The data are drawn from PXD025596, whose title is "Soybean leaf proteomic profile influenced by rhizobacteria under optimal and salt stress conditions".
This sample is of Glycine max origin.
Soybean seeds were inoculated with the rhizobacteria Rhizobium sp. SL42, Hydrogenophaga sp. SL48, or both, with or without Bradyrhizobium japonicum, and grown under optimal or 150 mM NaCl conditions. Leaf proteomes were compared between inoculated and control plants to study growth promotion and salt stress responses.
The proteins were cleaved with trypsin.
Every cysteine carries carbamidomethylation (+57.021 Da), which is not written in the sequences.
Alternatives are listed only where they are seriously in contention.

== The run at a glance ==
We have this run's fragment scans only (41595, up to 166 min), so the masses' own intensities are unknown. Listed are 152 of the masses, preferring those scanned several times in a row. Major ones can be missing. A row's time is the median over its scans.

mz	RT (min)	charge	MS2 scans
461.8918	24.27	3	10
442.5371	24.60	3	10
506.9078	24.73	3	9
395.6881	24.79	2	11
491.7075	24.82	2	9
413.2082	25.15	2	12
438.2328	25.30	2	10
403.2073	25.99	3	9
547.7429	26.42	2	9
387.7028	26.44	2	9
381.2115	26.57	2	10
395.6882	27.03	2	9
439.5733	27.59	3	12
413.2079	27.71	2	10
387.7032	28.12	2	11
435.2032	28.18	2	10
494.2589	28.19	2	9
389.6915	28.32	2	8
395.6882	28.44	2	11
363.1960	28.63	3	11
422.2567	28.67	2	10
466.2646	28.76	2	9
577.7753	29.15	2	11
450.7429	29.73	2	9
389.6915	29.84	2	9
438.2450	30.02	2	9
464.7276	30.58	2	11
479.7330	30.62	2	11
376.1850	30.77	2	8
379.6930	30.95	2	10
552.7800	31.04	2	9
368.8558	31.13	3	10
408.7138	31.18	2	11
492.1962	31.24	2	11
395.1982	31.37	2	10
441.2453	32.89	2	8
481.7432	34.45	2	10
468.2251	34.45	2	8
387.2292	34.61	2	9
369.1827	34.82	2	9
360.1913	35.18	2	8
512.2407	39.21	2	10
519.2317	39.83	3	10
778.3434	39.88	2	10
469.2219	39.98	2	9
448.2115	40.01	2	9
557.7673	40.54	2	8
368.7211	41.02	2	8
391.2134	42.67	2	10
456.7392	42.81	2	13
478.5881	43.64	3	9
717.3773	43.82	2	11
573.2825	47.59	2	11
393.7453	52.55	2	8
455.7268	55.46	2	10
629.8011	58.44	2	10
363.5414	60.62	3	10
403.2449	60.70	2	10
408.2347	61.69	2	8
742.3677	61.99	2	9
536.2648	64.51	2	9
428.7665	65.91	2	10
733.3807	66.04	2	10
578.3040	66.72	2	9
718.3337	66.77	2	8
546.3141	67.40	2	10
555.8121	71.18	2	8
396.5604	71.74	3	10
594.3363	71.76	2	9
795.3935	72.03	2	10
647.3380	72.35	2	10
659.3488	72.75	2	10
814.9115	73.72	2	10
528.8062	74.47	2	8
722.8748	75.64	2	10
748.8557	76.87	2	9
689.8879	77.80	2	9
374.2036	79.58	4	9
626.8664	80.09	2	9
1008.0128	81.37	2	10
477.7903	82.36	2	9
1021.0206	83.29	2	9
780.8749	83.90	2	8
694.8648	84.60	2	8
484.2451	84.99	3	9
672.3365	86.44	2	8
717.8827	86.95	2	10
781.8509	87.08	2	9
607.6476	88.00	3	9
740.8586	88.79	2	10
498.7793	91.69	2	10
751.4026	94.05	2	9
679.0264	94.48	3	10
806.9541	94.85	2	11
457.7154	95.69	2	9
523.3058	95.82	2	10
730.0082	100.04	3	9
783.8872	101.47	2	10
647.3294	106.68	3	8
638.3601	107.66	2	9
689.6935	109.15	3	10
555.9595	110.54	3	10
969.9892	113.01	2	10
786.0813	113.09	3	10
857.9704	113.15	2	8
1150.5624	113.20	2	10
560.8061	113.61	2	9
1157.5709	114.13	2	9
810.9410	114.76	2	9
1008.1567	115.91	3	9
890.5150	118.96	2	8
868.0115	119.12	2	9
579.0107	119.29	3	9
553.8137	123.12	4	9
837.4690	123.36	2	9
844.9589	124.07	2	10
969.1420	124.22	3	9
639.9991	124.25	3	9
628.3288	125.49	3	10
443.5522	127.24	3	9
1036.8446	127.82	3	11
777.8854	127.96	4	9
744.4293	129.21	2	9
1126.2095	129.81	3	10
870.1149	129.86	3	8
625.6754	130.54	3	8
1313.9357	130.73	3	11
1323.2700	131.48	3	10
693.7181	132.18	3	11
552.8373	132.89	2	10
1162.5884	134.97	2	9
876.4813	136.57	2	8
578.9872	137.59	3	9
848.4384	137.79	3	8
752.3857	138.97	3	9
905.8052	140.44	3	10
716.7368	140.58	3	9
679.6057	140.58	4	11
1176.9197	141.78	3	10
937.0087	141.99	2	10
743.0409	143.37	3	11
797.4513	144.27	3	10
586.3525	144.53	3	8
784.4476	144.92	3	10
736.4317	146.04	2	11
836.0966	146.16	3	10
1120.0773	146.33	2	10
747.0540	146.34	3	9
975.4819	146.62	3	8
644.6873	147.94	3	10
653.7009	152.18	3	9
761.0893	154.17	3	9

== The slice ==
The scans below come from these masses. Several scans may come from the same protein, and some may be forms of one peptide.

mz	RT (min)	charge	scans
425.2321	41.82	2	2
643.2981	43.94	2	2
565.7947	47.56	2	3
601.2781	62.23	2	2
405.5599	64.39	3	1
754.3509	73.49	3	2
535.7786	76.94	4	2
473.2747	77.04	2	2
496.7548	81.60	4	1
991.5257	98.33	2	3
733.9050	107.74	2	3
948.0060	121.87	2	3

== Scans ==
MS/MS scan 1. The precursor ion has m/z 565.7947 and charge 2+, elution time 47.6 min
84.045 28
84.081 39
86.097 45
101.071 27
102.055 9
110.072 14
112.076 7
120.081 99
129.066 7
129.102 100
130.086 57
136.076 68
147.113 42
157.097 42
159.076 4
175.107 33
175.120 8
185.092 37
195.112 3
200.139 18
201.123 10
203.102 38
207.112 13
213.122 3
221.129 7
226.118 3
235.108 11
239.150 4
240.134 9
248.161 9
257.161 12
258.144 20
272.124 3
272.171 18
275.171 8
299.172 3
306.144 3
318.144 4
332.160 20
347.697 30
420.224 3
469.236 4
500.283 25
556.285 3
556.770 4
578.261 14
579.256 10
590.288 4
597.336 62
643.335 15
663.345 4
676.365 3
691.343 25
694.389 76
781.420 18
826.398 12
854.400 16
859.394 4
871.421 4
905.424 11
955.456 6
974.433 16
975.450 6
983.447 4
Peak annotations: 129.10 y1-H2O; 120.08 imm F; 694.39 y6; 597.34 y5; 130.09 y1-NH3; 147.11 y1; 84.08 imm K-NH3; 203.10 b2; 185.09 b2-H2O; 175.11 a2; 347.70 y6²⁺; 84.05 imm Q-NH3; 101.07 imm Q; 500.28 y4; 258.14 y2-NH3; 332.16 b3-H2O; 781.42 y7; 207.11 internal FS-CO; 257.16 y2-H2O; 235.11 internal FS; 275.17 y2; 195.11 internal PP; 420.22 internal PPPQ; 226.12 internal PQ; 299.17 y5²⁺
Peptide candidates:
1. TTFSPPPQQK, high
From: Alpha/beta hydrolase fold-3 domain-containing protein (LOC100800733, I1JEV6)

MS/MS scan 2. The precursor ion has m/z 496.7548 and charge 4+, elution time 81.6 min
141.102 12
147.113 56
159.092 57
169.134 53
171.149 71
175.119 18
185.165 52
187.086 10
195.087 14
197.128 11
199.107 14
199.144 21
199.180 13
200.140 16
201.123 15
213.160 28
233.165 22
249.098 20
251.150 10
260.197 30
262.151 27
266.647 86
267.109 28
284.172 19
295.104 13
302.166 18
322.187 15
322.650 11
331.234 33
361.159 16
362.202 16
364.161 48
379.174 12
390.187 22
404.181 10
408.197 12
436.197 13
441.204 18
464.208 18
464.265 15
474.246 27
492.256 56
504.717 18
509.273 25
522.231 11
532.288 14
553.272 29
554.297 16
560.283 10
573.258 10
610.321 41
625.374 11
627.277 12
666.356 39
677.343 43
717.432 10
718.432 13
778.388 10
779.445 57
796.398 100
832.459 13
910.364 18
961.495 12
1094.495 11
Peak annotations: 159.09 imm W; 147.11 y1; 364.16 internal PEH; 677.34 y12²⁺; 331.23 y3; 260.20 y2; 832.46 y7; 141.10 a2; 961.50 y8; 522.23 internal PTGHE; 560.28 internal PEHPV; 717.43 y6
Peptide candidates:
1. APEHPVPTGHEDSWIALK, fairly high
From: Alpha/beta hydrolase fold-3 domain-containing protein (LOC100800733, I1JEV6)

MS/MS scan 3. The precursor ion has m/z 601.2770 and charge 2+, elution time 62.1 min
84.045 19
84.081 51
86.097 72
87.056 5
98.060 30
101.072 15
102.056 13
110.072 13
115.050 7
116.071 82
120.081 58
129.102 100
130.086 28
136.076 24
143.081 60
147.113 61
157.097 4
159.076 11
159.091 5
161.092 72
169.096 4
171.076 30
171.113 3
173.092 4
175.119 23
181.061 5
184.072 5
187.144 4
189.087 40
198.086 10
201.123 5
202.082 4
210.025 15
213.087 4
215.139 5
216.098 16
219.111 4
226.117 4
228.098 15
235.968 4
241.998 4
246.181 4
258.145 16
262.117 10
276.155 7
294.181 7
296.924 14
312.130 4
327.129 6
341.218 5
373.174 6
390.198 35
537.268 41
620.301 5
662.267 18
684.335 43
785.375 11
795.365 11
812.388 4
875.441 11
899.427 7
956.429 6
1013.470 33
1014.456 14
Peak annotations: 129.10 y1-H2O; 161.09 a2; 147.11 y1; 120.08 imm F; 84.08 imm K-NH3; 684.34 y5; 537.27 y4; 189.09 b2; 390.20 y3; 1013.47 y9; 171.08 b2-H2O; 130.09 y1-NH3; 84.05 imm E-H2O; 216.10 internal SQ; 258.15 y2-H2O; 101.07 imm Q; 228.10 b3-H2O; 102.06 imm E; 159.08 internal TG; 795.37 y6-NH3; 262.12 internal FN; 198.09 internal SQ-H2O; 115.05 internal GG; 899.43 y7; 276.16 y2; 373.17 y3-NH3; 87.06 imm N; 184.07 internal GGS-H2O; 812.39 y6; 202.08 internal GGS
Peptide candidates:
1. STGGSQFFNEK, high
From: Cyanobacterial aminoacyl-tRNA synthetase CAAD domain-containing protein (GLYMA_01G024600, A0A0R0L5K2)

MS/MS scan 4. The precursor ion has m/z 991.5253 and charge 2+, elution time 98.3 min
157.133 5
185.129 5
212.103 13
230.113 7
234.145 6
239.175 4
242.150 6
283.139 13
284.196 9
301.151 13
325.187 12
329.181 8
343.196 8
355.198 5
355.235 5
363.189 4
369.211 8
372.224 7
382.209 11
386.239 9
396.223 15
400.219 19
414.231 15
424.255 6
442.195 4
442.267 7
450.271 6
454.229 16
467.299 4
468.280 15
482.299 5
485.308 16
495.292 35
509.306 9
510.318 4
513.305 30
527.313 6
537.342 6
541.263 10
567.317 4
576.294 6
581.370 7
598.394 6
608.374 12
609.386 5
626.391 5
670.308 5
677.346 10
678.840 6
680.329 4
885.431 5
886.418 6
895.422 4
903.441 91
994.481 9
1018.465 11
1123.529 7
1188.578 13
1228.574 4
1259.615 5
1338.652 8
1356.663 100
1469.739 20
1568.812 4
Peak annotations: 1356.66 y13; 903.44 y8; 495.29 b6-H2O; 513.31 b6; 1469.74 y14; 454.23 internal PAGLD; 485.31 a6; 396.22 b5-H2O; 414.23 b5; 1188.58 y11; 301.15 internal AGTA; 212.10 internal AGT-H2O; 325.19 b4-H2O; 608.37 b7-H2O; 1018.47 y9; 677.35 y6; 541.26 internal PETNV; 386.24 a5; 284.20 internal AVL; 329.18 internal GTAV; 343.20 b4; 1338.65 y13-H2O; 230.11 internal AGT; 678.84 y13²⁺; 242.15 b3; 598.39 a7; 886.42 y8-NH3; 234.15 y2; 576.29 y5; 185.13 b2; 626.39 b7; 1259.62 y12; 885.43 y8-H2O; 670.31 internal PETNVE; 157.13 a2; 442.20 internal PETN; 1568.81 y15; 363.19 y3
Peptide candidates:
1. LAGTAVLPAGLDPETNVESK, high
From: Alpha/beta hydrolase fold-3 domain-containing protein (LOC100800733, I1JEV6)

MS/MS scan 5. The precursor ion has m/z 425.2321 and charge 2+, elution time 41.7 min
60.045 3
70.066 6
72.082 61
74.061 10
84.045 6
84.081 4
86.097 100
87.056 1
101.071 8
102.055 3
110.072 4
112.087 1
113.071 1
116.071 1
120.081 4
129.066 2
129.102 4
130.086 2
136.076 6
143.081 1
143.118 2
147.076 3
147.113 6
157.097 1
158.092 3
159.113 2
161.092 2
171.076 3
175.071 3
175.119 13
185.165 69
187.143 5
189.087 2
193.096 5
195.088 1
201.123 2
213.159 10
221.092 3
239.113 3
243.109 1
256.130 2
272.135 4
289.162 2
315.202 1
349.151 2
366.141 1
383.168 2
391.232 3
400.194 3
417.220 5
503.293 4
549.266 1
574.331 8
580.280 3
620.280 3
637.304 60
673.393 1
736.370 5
Peak annotations: 86.10 imm L/I; 185.17 a2; 72.08 imm V; 637.30 y5; 175.12 y1; 213.16 b2; 101.07 imm Q; 84.05 imm Q-NH3; 136.08 imm Y; 193.10 internal GY-CO; 736.37 y6; 417.22 y3; 129.10 internal VG-CO; 272.14 y2-NH3; 400.19 y3-NH3; 580.28 y4; 620.28 y5-NH3; 158.09 y1-NH3; 221.09 internal GY; 289.16 y2; 349.15 internal GYQ; 87.06 imm N; 157.10 internal VG; 112.09 imm R-NH3; 243.11 internal QN
Peptide candidates:
1. LVGYQNR, high
From: Trypsin inhibitor 26 kDa isoform (LOC100527742, C6K8D0)

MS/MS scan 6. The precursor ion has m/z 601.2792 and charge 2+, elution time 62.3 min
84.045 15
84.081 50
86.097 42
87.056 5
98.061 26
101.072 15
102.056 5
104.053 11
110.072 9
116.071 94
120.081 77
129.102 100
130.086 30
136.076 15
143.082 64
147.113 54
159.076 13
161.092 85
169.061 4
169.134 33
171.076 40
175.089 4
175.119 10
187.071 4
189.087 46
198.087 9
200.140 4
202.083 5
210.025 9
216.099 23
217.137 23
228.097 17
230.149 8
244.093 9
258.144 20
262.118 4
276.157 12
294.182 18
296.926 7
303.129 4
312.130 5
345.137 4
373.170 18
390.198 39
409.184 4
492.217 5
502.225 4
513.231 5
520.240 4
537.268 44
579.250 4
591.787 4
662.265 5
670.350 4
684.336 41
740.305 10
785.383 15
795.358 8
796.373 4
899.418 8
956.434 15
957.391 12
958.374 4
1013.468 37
The same precursor as scan 3 and at about the same time. The peaks in common include scan 3's b2, y1, y2, y3, y4, y5, y7 and y9.
Peak annotations: 129.10 y1-H2O; 161.09 a2; 120.08 imm F; 147.11 y1; 84.08 imm K-NH3; 189.09 b2; 537.27 y4; 684.34 y5; 171.08 b2-H2O; 390.20 y3; 1013.47 y9; 130.09 y1-NH3; 216.10 internal SQ; 258.14 y2-H2O; 373.17 y3-NH3; 228.10 b3-H2O; 101.07 imm Q; 84.05 imm E-H2O; 159.08 internal TG; 276.16 y2; 198.09 internal SQ-H2O; 244.09 internal NE; 899.42 y7; 87.06 imm N; 202.08 internal GGS; 102.06 imm E; 262.12 internal FN; 409.18 internal FFN; 520.24 y4-NH3; 303.13 b4
Peptide candidates:
1. STGGSQFFNEK, high
From: Cyanobacterial aminoacyl-tRNA synthetase CAAD domain-containing protein (GLYMA_01G024600, A0A0R0L5K2)

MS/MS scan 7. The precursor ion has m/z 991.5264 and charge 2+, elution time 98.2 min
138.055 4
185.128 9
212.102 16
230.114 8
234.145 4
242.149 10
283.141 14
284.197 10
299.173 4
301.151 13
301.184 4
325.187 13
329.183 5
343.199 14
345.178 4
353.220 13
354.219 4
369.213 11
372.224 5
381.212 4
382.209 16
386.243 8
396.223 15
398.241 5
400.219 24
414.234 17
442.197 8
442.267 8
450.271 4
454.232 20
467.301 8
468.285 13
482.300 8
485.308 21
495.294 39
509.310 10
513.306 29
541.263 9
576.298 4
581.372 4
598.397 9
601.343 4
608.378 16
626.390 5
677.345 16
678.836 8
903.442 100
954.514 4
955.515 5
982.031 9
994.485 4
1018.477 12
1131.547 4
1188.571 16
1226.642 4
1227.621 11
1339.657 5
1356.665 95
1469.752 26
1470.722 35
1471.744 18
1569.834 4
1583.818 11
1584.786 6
The same precursor as scan 4 and at about the same time. Shared peaks include scan 4's y5, y6, y8, y9, y11, y13, y13²⁺ and y14.
Peak annotations: 903.44 y8; 1356.67 y13; 495.29 b6-H2O; 513.31 b6; 1469.75 y14; 485.31 a6; 454.23 internal PAGLD; 414.23 b5; 677.35 y6; 212.10 internal AGT-H2O; 1188.57 y11; 608.38 b7-H2O; 396.22 b5-H2O; 343.20 b4; 325.19 b4-H2O; 301.15 internal AGTA; 1018.48 y9; 284.20 internal AVL; 242.15 b3; 541.26 internal PETNV; 185.13 b2; 678.84 y13²⁺; 386.24 a5; 230.11 internal AGT; 329.18 internal GTAV; 626.39 b7; 345.18 y3-H2O; 234.15 y2; 576.30 y5; 1131.55 y10
Peptide candidates:
1. LAGTAVLPAGLDPETNVESK, high
From: Alpha/beta hydrolase fold-3 domain-containing protein (LOC100800733, I1JEV6)
Looks chimeric with: QIGVIGWGSQGPAQAQNLR (2+, m/z 990.52): 299.17 b3; 398.24 b4; 601.34 y5; 954.51 y9

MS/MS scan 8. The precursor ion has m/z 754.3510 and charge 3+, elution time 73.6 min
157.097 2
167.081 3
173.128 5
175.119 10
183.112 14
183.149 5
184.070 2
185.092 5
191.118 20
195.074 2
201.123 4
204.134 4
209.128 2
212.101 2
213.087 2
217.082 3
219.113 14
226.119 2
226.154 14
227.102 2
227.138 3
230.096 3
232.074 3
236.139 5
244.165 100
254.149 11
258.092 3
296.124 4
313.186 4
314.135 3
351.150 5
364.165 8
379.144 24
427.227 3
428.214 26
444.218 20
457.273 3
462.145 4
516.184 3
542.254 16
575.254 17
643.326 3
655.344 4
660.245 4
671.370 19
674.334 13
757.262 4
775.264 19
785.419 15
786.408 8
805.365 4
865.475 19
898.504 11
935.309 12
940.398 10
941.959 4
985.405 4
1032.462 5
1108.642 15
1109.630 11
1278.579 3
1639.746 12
Peak annotations: 244.17 y2; 428.21 internal PSKD; 379.14 b3; 191.12 a2; 671.37 y6; 785.42 y7; 1108.64 y10; 226.15 y2-H2O; 219.11 b2; 898.50 y8; 351.15 a3; 313.19 internal PSK; 941.96 y18²⁺; 296.12 internal PSE-H2O; 227.14 y2-NH3; 314.14 internal PSE
Peptide candidates:
1. FACPSESGSDDPIINPSKDPK, fairly high
From: Alpha/beta hydrolase fold-3 domain-containing protein (LOC100800733, I1JEV6)

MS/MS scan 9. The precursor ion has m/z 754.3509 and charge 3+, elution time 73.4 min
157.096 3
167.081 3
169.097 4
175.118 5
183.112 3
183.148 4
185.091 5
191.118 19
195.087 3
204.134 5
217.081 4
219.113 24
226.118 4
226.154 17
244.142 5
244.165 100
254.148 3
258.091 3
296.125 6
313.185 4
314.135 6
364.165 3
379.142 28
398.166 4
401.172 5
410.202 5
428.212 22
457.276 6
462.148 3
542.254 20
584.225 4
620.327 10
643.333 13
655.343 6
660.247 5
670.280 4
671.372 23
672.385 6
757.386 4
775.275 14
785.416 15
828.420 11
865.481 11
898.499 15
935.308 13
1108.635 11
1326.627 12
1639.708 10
Same precursor as scan 8 and at about the same time. Recurring here: that scan's b2, b3, y2, y6, y7, y8 and y10.
Peak annotations: 244.17 y2; 379.14 b3; 219.11 b2; 671.37 y6; 428.21 internal PSKD; 191.12 a2; 226.15 y2-H2O; 898.50 y8; 785.42 y7; 1108.64 y10; 296.13 internal PSE-H2O; 314.14 internal PSE; 185.09 internal PS; 217.08 internal SE; 313.19 internal PSK; 258.09 internal CP; 157.10 internal PS-CO; 167.08 internal PS-H2O
Peptide candidates:
1. FACPSESGSDDPIINPSKDPK, fairly high
From: Alpha/beta hydrolase fold-3 domain-containing protein (LOC100800733, I1JEV6)

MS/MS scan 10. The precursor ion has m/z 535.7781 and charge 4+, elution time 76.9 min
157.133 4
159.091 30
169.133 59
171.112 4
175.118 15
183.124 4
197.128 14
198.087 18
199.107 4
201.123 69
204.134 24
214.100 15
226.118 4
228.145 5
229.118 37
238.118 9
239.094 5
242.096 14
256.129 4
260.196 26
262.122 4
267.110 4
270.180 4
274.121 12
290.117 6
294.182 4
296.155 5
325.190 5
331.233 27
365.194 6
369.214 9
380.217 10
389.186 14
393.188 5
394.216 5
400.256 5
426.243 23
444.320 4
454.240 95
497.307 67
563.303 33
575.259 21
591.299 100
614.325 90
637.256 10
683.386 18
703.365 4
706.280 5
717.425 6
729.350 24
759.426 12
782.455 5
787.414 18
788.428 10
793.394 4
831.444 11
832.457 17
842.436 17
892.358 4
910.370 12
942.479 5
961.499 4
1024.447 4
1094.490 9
Against scan 2, this peptide measures about 156.09 Da heavier. Recurring here: that scan's y2, y3, y6, y7 and y8.
Peak annotations: 591.30 b5; 454.24 b4; 563.30 a5; 159.09 imm W; 331.23 y3; 260.20 y2; 426.24 a4; 787.41 b7; 832.46 y7; 759.43 a7; 637.26 internal PTGHED; 238.12 internal PTG-H2O; 717.43 y6; 296.16 b5²⁺; 393.19 internal PTGH; 228.15 b2; 394.22 b7²⁺; 961.50 y8; 256.13 internal PTG; 294.18 internal PVP; 444.32 y4
Peptide candidates:
1. RAPEHPVPTGHEDSWIALK, high
From: Alpha/beta hydrolase fold-3 domain-containing protein (LOC100800733, I1JEV6)

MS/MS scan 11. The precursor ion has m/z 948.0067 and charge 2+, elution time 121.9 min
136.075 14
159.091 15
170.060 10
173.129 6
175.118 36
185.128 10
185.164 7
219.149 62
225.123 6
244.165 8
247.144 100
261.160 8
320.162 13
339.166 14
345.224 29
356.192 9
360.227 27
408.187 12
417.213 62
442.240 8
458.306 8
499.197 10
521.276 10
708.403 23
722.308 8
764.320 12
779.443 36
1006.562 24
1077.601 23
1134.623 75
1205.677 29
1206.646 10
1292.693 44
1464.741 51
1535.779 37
Peak annotations: 247.14 b2; 1134.62 y11; 219.15 a2; 1464.74 y15; 1292.69 y13; 1535.78 y16; 779.44 y7; 175.12 y1; 345.22 y3; 360.23 b3; 1006.56 y9; 1077.60 y10; 708.40 y6; 136.08 imm Y; 185.13 internal LA; 356.19 internal GANI; 458.31 y4; 261.16 internal FL
Peptide candidates:
1. VFLAGDSAGANIASYLGIR, high
From: Alpha/beta hydrolase fold-3 domain-containing protein (LOC100800733, I1JEV6)

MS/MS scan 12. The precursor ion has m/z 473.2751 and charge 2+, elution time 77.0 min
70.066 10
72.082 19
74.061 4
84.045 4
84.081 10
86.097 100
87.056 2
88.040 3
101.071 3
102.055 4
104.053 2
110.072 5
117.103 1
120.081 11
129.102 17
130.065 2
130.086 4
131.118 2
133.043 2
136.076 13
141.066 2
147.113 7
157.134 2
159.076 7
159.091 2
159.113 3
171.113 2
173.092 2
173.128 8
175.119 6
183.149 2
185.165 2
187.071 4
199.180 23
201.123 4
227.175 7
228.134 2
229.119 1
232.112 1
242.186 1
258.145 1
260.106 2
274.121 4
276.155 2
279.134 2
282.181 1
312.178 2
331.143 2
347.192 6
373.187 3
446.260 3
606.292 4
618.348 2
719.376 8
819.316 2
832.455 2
Peak annotations: 86.10 imm L/I; 199.18 a2; 72.08 imm V; 129.10 y1-H2O; 84.08 imm K-NH3; 719.38 y6; 147.11 y1; 227.18 b2; 347.19 y3; 606.29 y5; 130.09 y1-NH3; 274.12 internal LC; 84.05 imm E-H2O; 102.06 imm E; 446.26 y4; 373.19 internal LCV; 331.14 internal CVA; 171.11 internal VA; 832.46 y7; 260.11 internal CV; 276.16 y2; 133.04 imm C(cam); 258.15 y2-H2O; 232.11 internal CV-CO
Peptide candidates:
1. LLLCVAEK, high
From: Alpha/beta hydrolase fold-3 domain-containing protein (LOC100800733, I1JEV6)

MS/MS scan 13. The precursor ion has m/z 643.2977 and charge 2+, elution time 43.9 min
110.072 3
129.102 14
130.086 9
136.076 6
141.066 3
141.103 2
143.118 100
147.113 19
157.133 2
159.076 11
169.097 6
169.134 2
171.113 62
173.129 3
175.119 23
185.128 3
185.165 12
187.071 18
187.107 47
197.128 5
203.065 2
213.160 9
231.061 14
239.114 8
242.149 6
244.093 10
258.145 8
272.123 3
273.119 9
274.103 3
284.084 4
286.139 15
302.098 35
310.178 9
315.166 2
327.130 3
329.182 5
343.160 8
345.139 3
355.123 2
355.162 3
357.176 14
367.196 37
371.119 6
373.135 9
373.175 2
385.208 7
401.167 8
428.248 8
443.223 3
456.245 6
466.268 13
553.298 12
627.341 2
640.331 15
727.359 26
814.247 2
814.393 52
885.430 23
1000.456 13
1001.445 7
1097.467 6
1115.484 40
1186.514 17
Peak annotations: 143.12 a2; 171.11 b2; 814.39 y8; 187.11 internal SV; 1115.48 y11; 367.20 y3; 302.10 internal ADD; 727.36 y7; 885.43 y9; 147.11 y1; 187.07 internal AD; 1186.51 y12; 286.14 b3; 640.33 y6; 129.10 y1-H2O; 231.06 internal DD; 1000.46 y10; 466.27 y4; 553.30 y5; 159.08 internal AS; 310.18 y2; 373.14 internal ADDA; 130.09 y1-NH3; 258.15 a3; 401.17 b4; 136.08 imm Y; 1097.47 y11-H2O; 169.10 internal SV-H2O; 274.10 internal DAS; 443.22 y9²⁺; 141.07 internal AS-H2O; 203.07 internal DD-CO
Peptide candidates:
1. VADDASSSSVGYK, high
From: Trypsin inhibitor 26 kDa isoform (LOC100527742, C6K8D0)

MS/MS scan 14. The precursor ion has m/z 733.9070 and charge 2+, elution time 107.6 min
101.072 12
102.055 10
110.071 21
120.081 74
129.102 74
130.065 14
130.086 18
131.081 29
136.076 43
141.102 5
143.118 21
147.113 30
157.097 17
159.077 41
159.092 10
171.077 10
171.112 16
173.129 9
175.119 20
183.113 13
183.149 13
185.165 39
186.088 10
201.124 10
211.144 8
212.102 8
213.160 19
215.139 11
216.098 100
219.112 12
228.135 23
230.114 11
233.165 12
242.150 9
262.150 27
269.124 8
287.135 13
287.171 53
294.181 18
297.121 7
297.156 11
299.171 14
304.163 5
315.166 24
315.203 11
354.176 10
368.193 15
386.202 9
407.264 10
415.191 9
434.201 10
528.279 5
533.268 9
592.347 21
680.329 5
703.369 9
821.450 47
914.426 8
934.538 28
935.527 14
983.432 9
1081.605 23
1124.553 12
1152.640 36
Peak annotations: 216.10 b3; 120.08 imm F; 129.10 y1-H2O; 287.17 a4; 821.45 y7; 159.08 b2; 1152.64 y10; 147.11 y1; 131.08 a2; 934.54 y8; 315.17 b4; 228.14 internal AGV; 1081.61 y9; 592.35 y5; 143.12 internal VA-CO; 130.09 y1-NH3; 294.18 y2; 157.10 internal GV; 171.11 internal VA; 368.19 b5-H2O; 299.17 internal GQL; 287.14 internal TQG; 101.07 imm Q; 219.11 internal AF; 297.16 b4-H2O; 215.14 internal IT; 230.11 internal TQ; 407.26 y3; 186.09 internal QG; 533.27 b6; 242.15 internal QL; 386.20 b5; 415.19 internal TQGQ; 269.12 internal TQG-H2O; 212.10 internal TQ-H2O
Peptide candidates:
1. SAGVAFITQGQLFK, high
From: Trypsin inhibitor 26 kDa isoform (LOC100527742, C6K8D0)

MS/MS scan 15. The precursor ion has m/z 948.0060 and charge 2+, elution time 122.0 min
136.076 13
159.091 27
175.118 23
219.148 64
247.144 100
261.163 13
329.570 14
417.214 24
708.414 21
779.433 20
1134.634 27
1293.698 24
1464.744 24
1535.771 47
The same precursor as scan 11 and at about the same time. Shared peaks include scan 11's b2, y1, y6, y7, y11, y15 and y16.
Peak annotations: 247.14 b2; 219.15 a2; 1535.77 y16; 1134.63 y11; 1464.74 y15; 175.12 y1; 708.41 y6; 779.43 y7; 136.08 imm Y
Peptide candidates:
1. VFLAGDSAGANIASYLGIR, fairly high
From: Alpha/beta hydrolase fold-3 domain-containing protein (LOC100800733, I1JEV6)

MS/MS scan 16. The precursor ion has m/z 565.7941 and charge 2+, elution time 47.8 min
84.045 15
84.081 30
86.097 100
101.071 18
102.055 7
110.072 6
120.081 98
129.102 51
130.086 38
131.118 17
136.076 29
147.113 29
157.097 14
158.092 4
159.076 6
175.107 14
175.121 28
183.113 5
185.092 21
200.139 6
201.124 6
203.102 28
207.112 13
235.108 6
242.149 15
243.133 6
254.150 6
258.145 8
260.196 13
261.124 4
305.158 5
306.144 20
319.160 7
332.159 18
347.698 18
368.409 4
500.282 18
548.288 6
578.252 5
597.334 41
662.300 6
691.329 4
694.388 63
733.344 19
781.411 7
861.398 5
Same precursor as scan 1 and at about the same time. Shared peaks include that scan's b2, y1, y4, y5, y6 and y6²⁺.
Peak annotations: 120.08 imm F; 694.39 y6; 129.10 y1-H2O; 597.33 y5; 130.09 y1-NH3; 84.08 imm K-NH3; 147.11 y1; 203.10 b2; 185.09 b2-H2O; 347.70 y6²⁺; 500.28 y4; 332.16 b3-H2O; 101.07 imm Q; 84.05 imm Q-NH3; 175.11 a2; 207.11 internal FS-CO; 258.15 y2-NH3; 235.11 internal FS
Peptide candidates:
1. TTFSPPPQQK, high
From: Alpha/beta hydrolase fold-3 domain-containing protein (LOC100800733, I1JEV6)

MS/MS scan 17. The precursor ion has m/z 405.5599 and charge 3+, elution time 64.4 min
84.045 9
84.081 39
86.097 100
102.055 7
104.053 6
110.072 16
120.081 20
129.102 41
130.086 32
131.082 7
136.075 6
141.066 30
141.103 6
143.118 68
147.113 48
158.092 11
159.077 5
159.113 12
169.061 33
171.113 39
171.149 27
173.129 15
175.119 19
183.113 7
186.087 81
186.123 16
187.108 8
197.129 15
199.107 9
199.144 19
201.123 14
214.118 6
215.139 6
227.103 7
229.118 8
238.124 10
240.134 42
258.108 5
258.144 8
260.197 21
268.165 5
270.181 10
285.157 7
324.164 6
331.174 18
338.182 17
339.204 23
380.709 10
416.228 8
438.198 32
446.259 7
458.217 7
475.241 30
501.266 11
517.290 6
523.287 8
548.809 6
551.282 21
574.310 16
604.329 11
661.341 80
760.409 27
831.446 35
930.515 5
Peak annotations: 186.09 b2; 661.34 y5; 240.13 internal AVS-H2O; 831.45 y7; 169.06 b2-NH3; 475.24 y3; 760.41 y6; 175.12 y1; 331.17 y5²⁺; 338.18 y2; 110.07 imm H; 574.31 y4; 158.09 a2; 380.71 y6²⁺; 270.18 internal VVA; 238.12 y3²⁺; 416.23 y7²⁺; 258.14 internal AVS; 458.22 y3-NH3; 285.16 b3; 324.16 internal SVH; 136.08 imm Y; 930.52 y8
Peptide candidates:
1. ANVVAVSVHYR, high
From: Alpha/beta hydrolase fold-3 domain-containing protein (LOC100800733, I1JEV6)

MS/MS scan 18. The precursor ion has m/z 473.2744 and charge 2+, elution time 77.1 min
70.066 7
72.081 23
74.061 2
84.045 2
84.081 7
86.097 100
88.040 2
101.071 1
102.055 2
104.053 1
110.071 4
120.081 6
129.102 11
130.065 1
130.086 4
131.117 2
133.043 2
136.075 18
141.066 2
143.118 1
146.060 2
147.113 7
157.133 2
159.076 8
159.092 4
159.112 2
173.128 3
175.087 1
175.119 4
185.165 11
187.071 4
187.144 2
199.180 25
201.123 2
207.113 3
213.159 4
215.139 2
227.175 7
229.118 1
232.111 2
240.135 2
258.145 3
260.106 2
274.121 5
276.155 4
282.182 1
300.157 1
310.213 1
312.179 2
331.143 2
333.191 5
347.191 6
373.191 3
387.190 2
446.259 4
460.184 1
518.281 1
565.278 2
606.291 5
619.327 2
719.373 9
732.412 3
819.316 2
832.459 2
The same precursor as scan 12 and at about the same time. The peaks in common include scan 12's b2, y1, y2, y3, y4, y5, y6 and y7.
Peak annotations: 86.10 imm L/I; 199.18 a2; 72.08 imm V; 129.10 y1-H2O; 719.37 y6; 147.11 y1; 227.18 b2; 84.08 imm K-NH3; 347.19 y3; 274.12 internal LC; 606.29 y5; 130.09 y1-NH3; 446.26 y4; 276.16 y2; 258.15 y2-H2O; 373.19 internal LCV; 331.14 internal CVA; 232.11 internal CV-CO; 84.05 imm E-H2O; 260.11 internal CV; 832.46 y7; 102.06 imm E; 133.04 imm C(cam); 460.18 internal CVAE; 300.16 internal VAE
Peptide candidates:
1. LLLCVAEK, high
From: Alpha/beta hydrolase fold-3 domain-containing protein (LOC100800733, I1JEV6)

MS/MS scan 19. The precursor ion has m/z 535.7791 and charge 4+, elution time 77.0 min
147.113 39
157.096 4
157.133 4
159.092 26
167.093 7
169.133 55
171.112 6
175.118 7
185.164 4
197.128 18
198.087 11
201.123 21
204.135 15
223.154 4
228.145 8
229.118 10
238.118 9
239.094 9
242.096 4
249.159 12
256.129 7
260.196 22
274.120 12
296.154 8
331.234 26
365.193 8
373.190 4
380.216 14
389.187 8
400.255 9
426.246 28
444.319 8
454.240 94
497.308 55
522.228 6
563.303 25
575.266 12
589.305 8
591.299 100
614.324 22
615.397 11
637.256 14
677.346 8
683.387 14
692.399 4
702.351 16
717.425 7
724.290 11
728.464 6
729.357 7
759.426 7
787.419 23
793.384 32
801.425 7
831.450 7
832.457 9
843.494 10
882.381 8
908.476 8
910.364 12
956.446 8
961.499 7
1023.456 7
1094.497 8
The same precursor as scan 10 and at about the same time. The peaks in common include scan 10's b5²⁺, b7, y2, y3, y4, y6, y7 and y8.
Peak annotations: 591.30 b5; 454.24 b4; 147.11 y1; 426.25 a4; 159.09 imm W; 331.23 y3; 563.30 a5; 787.42 b7; 260.20 y2; 637.26 internal PTGHED; 832.46 y7; 238.12 internal PTG-H2O; 296.15 b5²⁺; 444.32 y4; 589.31 internal PVPTGH; 677.35 y12²⁺; 228.15 b2; 717.43 y6; 256.13 internal PTG; 961.50 y8; 759.43 a7; 522.23 internal PTGHE
Peptide candidates:
1. RAPEHPVPTGHEDSWIALK, high
From: Alpha/beta hydrolase fold-3 domain-containing protein (LOC100800733, I1JEV6)

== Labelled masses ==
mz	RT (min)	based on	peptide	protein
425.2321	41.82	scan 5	LVGYQNR	Trypsin inhibitor 26 kDa isoform (C6K8D0)
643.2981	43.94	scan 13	VADDASSSSVGYK	Trypsin inhibitor 26 kDa isoform (C6K8D0)
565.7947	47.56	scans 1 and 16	TTFSPPPQQK	Alpha/beta hydrolase fold-3 domain-containing protein (I1JEV6)
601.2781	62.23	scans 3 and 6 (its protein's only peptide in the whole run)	STGGSQFFNEK	Cyanobacterial aminoacyl-tRNA synthetase CAAD domain-containing protein (A0A0R0L5K2) (rests on one peptide)
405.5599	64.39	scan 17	ANVVAVSVHYR	Alpha/beta hydrolase fold-3 domain-containing protein (I1JEV6)
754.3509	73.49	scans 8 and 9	FACPSESGSDDPIINPSKDPK	Alpha/beta hydrolase fold-3 domain-containing protein (I1JEV6)
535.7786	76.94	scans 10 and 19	RAPEHPVPTGHEDSWIALK	Alpha/beta hydrolase fold-3 domain-containing protein (I1JEV6)
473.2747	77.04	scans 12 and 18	LLLCVAEK	Alpha/beta hydrolase fold-3 domain-containing protein (I1JEV6)
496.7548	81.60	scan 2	APEHPVPTGHEDSWIALK	Alpha/beta hydrolase fold-3 domain-containing protein (I1JEV6)
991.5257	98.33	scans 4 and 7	LAGTAVLPAGLDPETNVESK	Alpha/beta hydrolase fold-3 domain-containing protein (I1JEV6)
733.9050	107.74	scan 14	SAGVAFITQGQLFK	Trypsin inhibitor 26 kDa isoform (C6K8D0)
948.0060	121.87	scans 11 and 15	VFLAGDSAGANIASYLGIR	Alpha/beta hydrolase fold-3 domain-containing protein (I1JEV6)

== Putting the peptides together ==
- Scans 1, 2, 4, 7, 8, 9, 10, 11, 12, 15, 16, 17, 18 and 19: 8 peptides of Alpha/beta hydrolase fold-3 domain-containing protein (LOC100800733, I1JEV6). These scans cover residues 100-119, 139-148, 181-210, 234-252, 298-318 and 327-334 of its 393 residues.
- Scans 5, 13 and 14: 3 peptides of Trypsin inhibitor 26 kDa isoform (LOC100527742, C6K8D0). These scans cover residues 91-104, 149-155 and 165-177 of its 238 residues.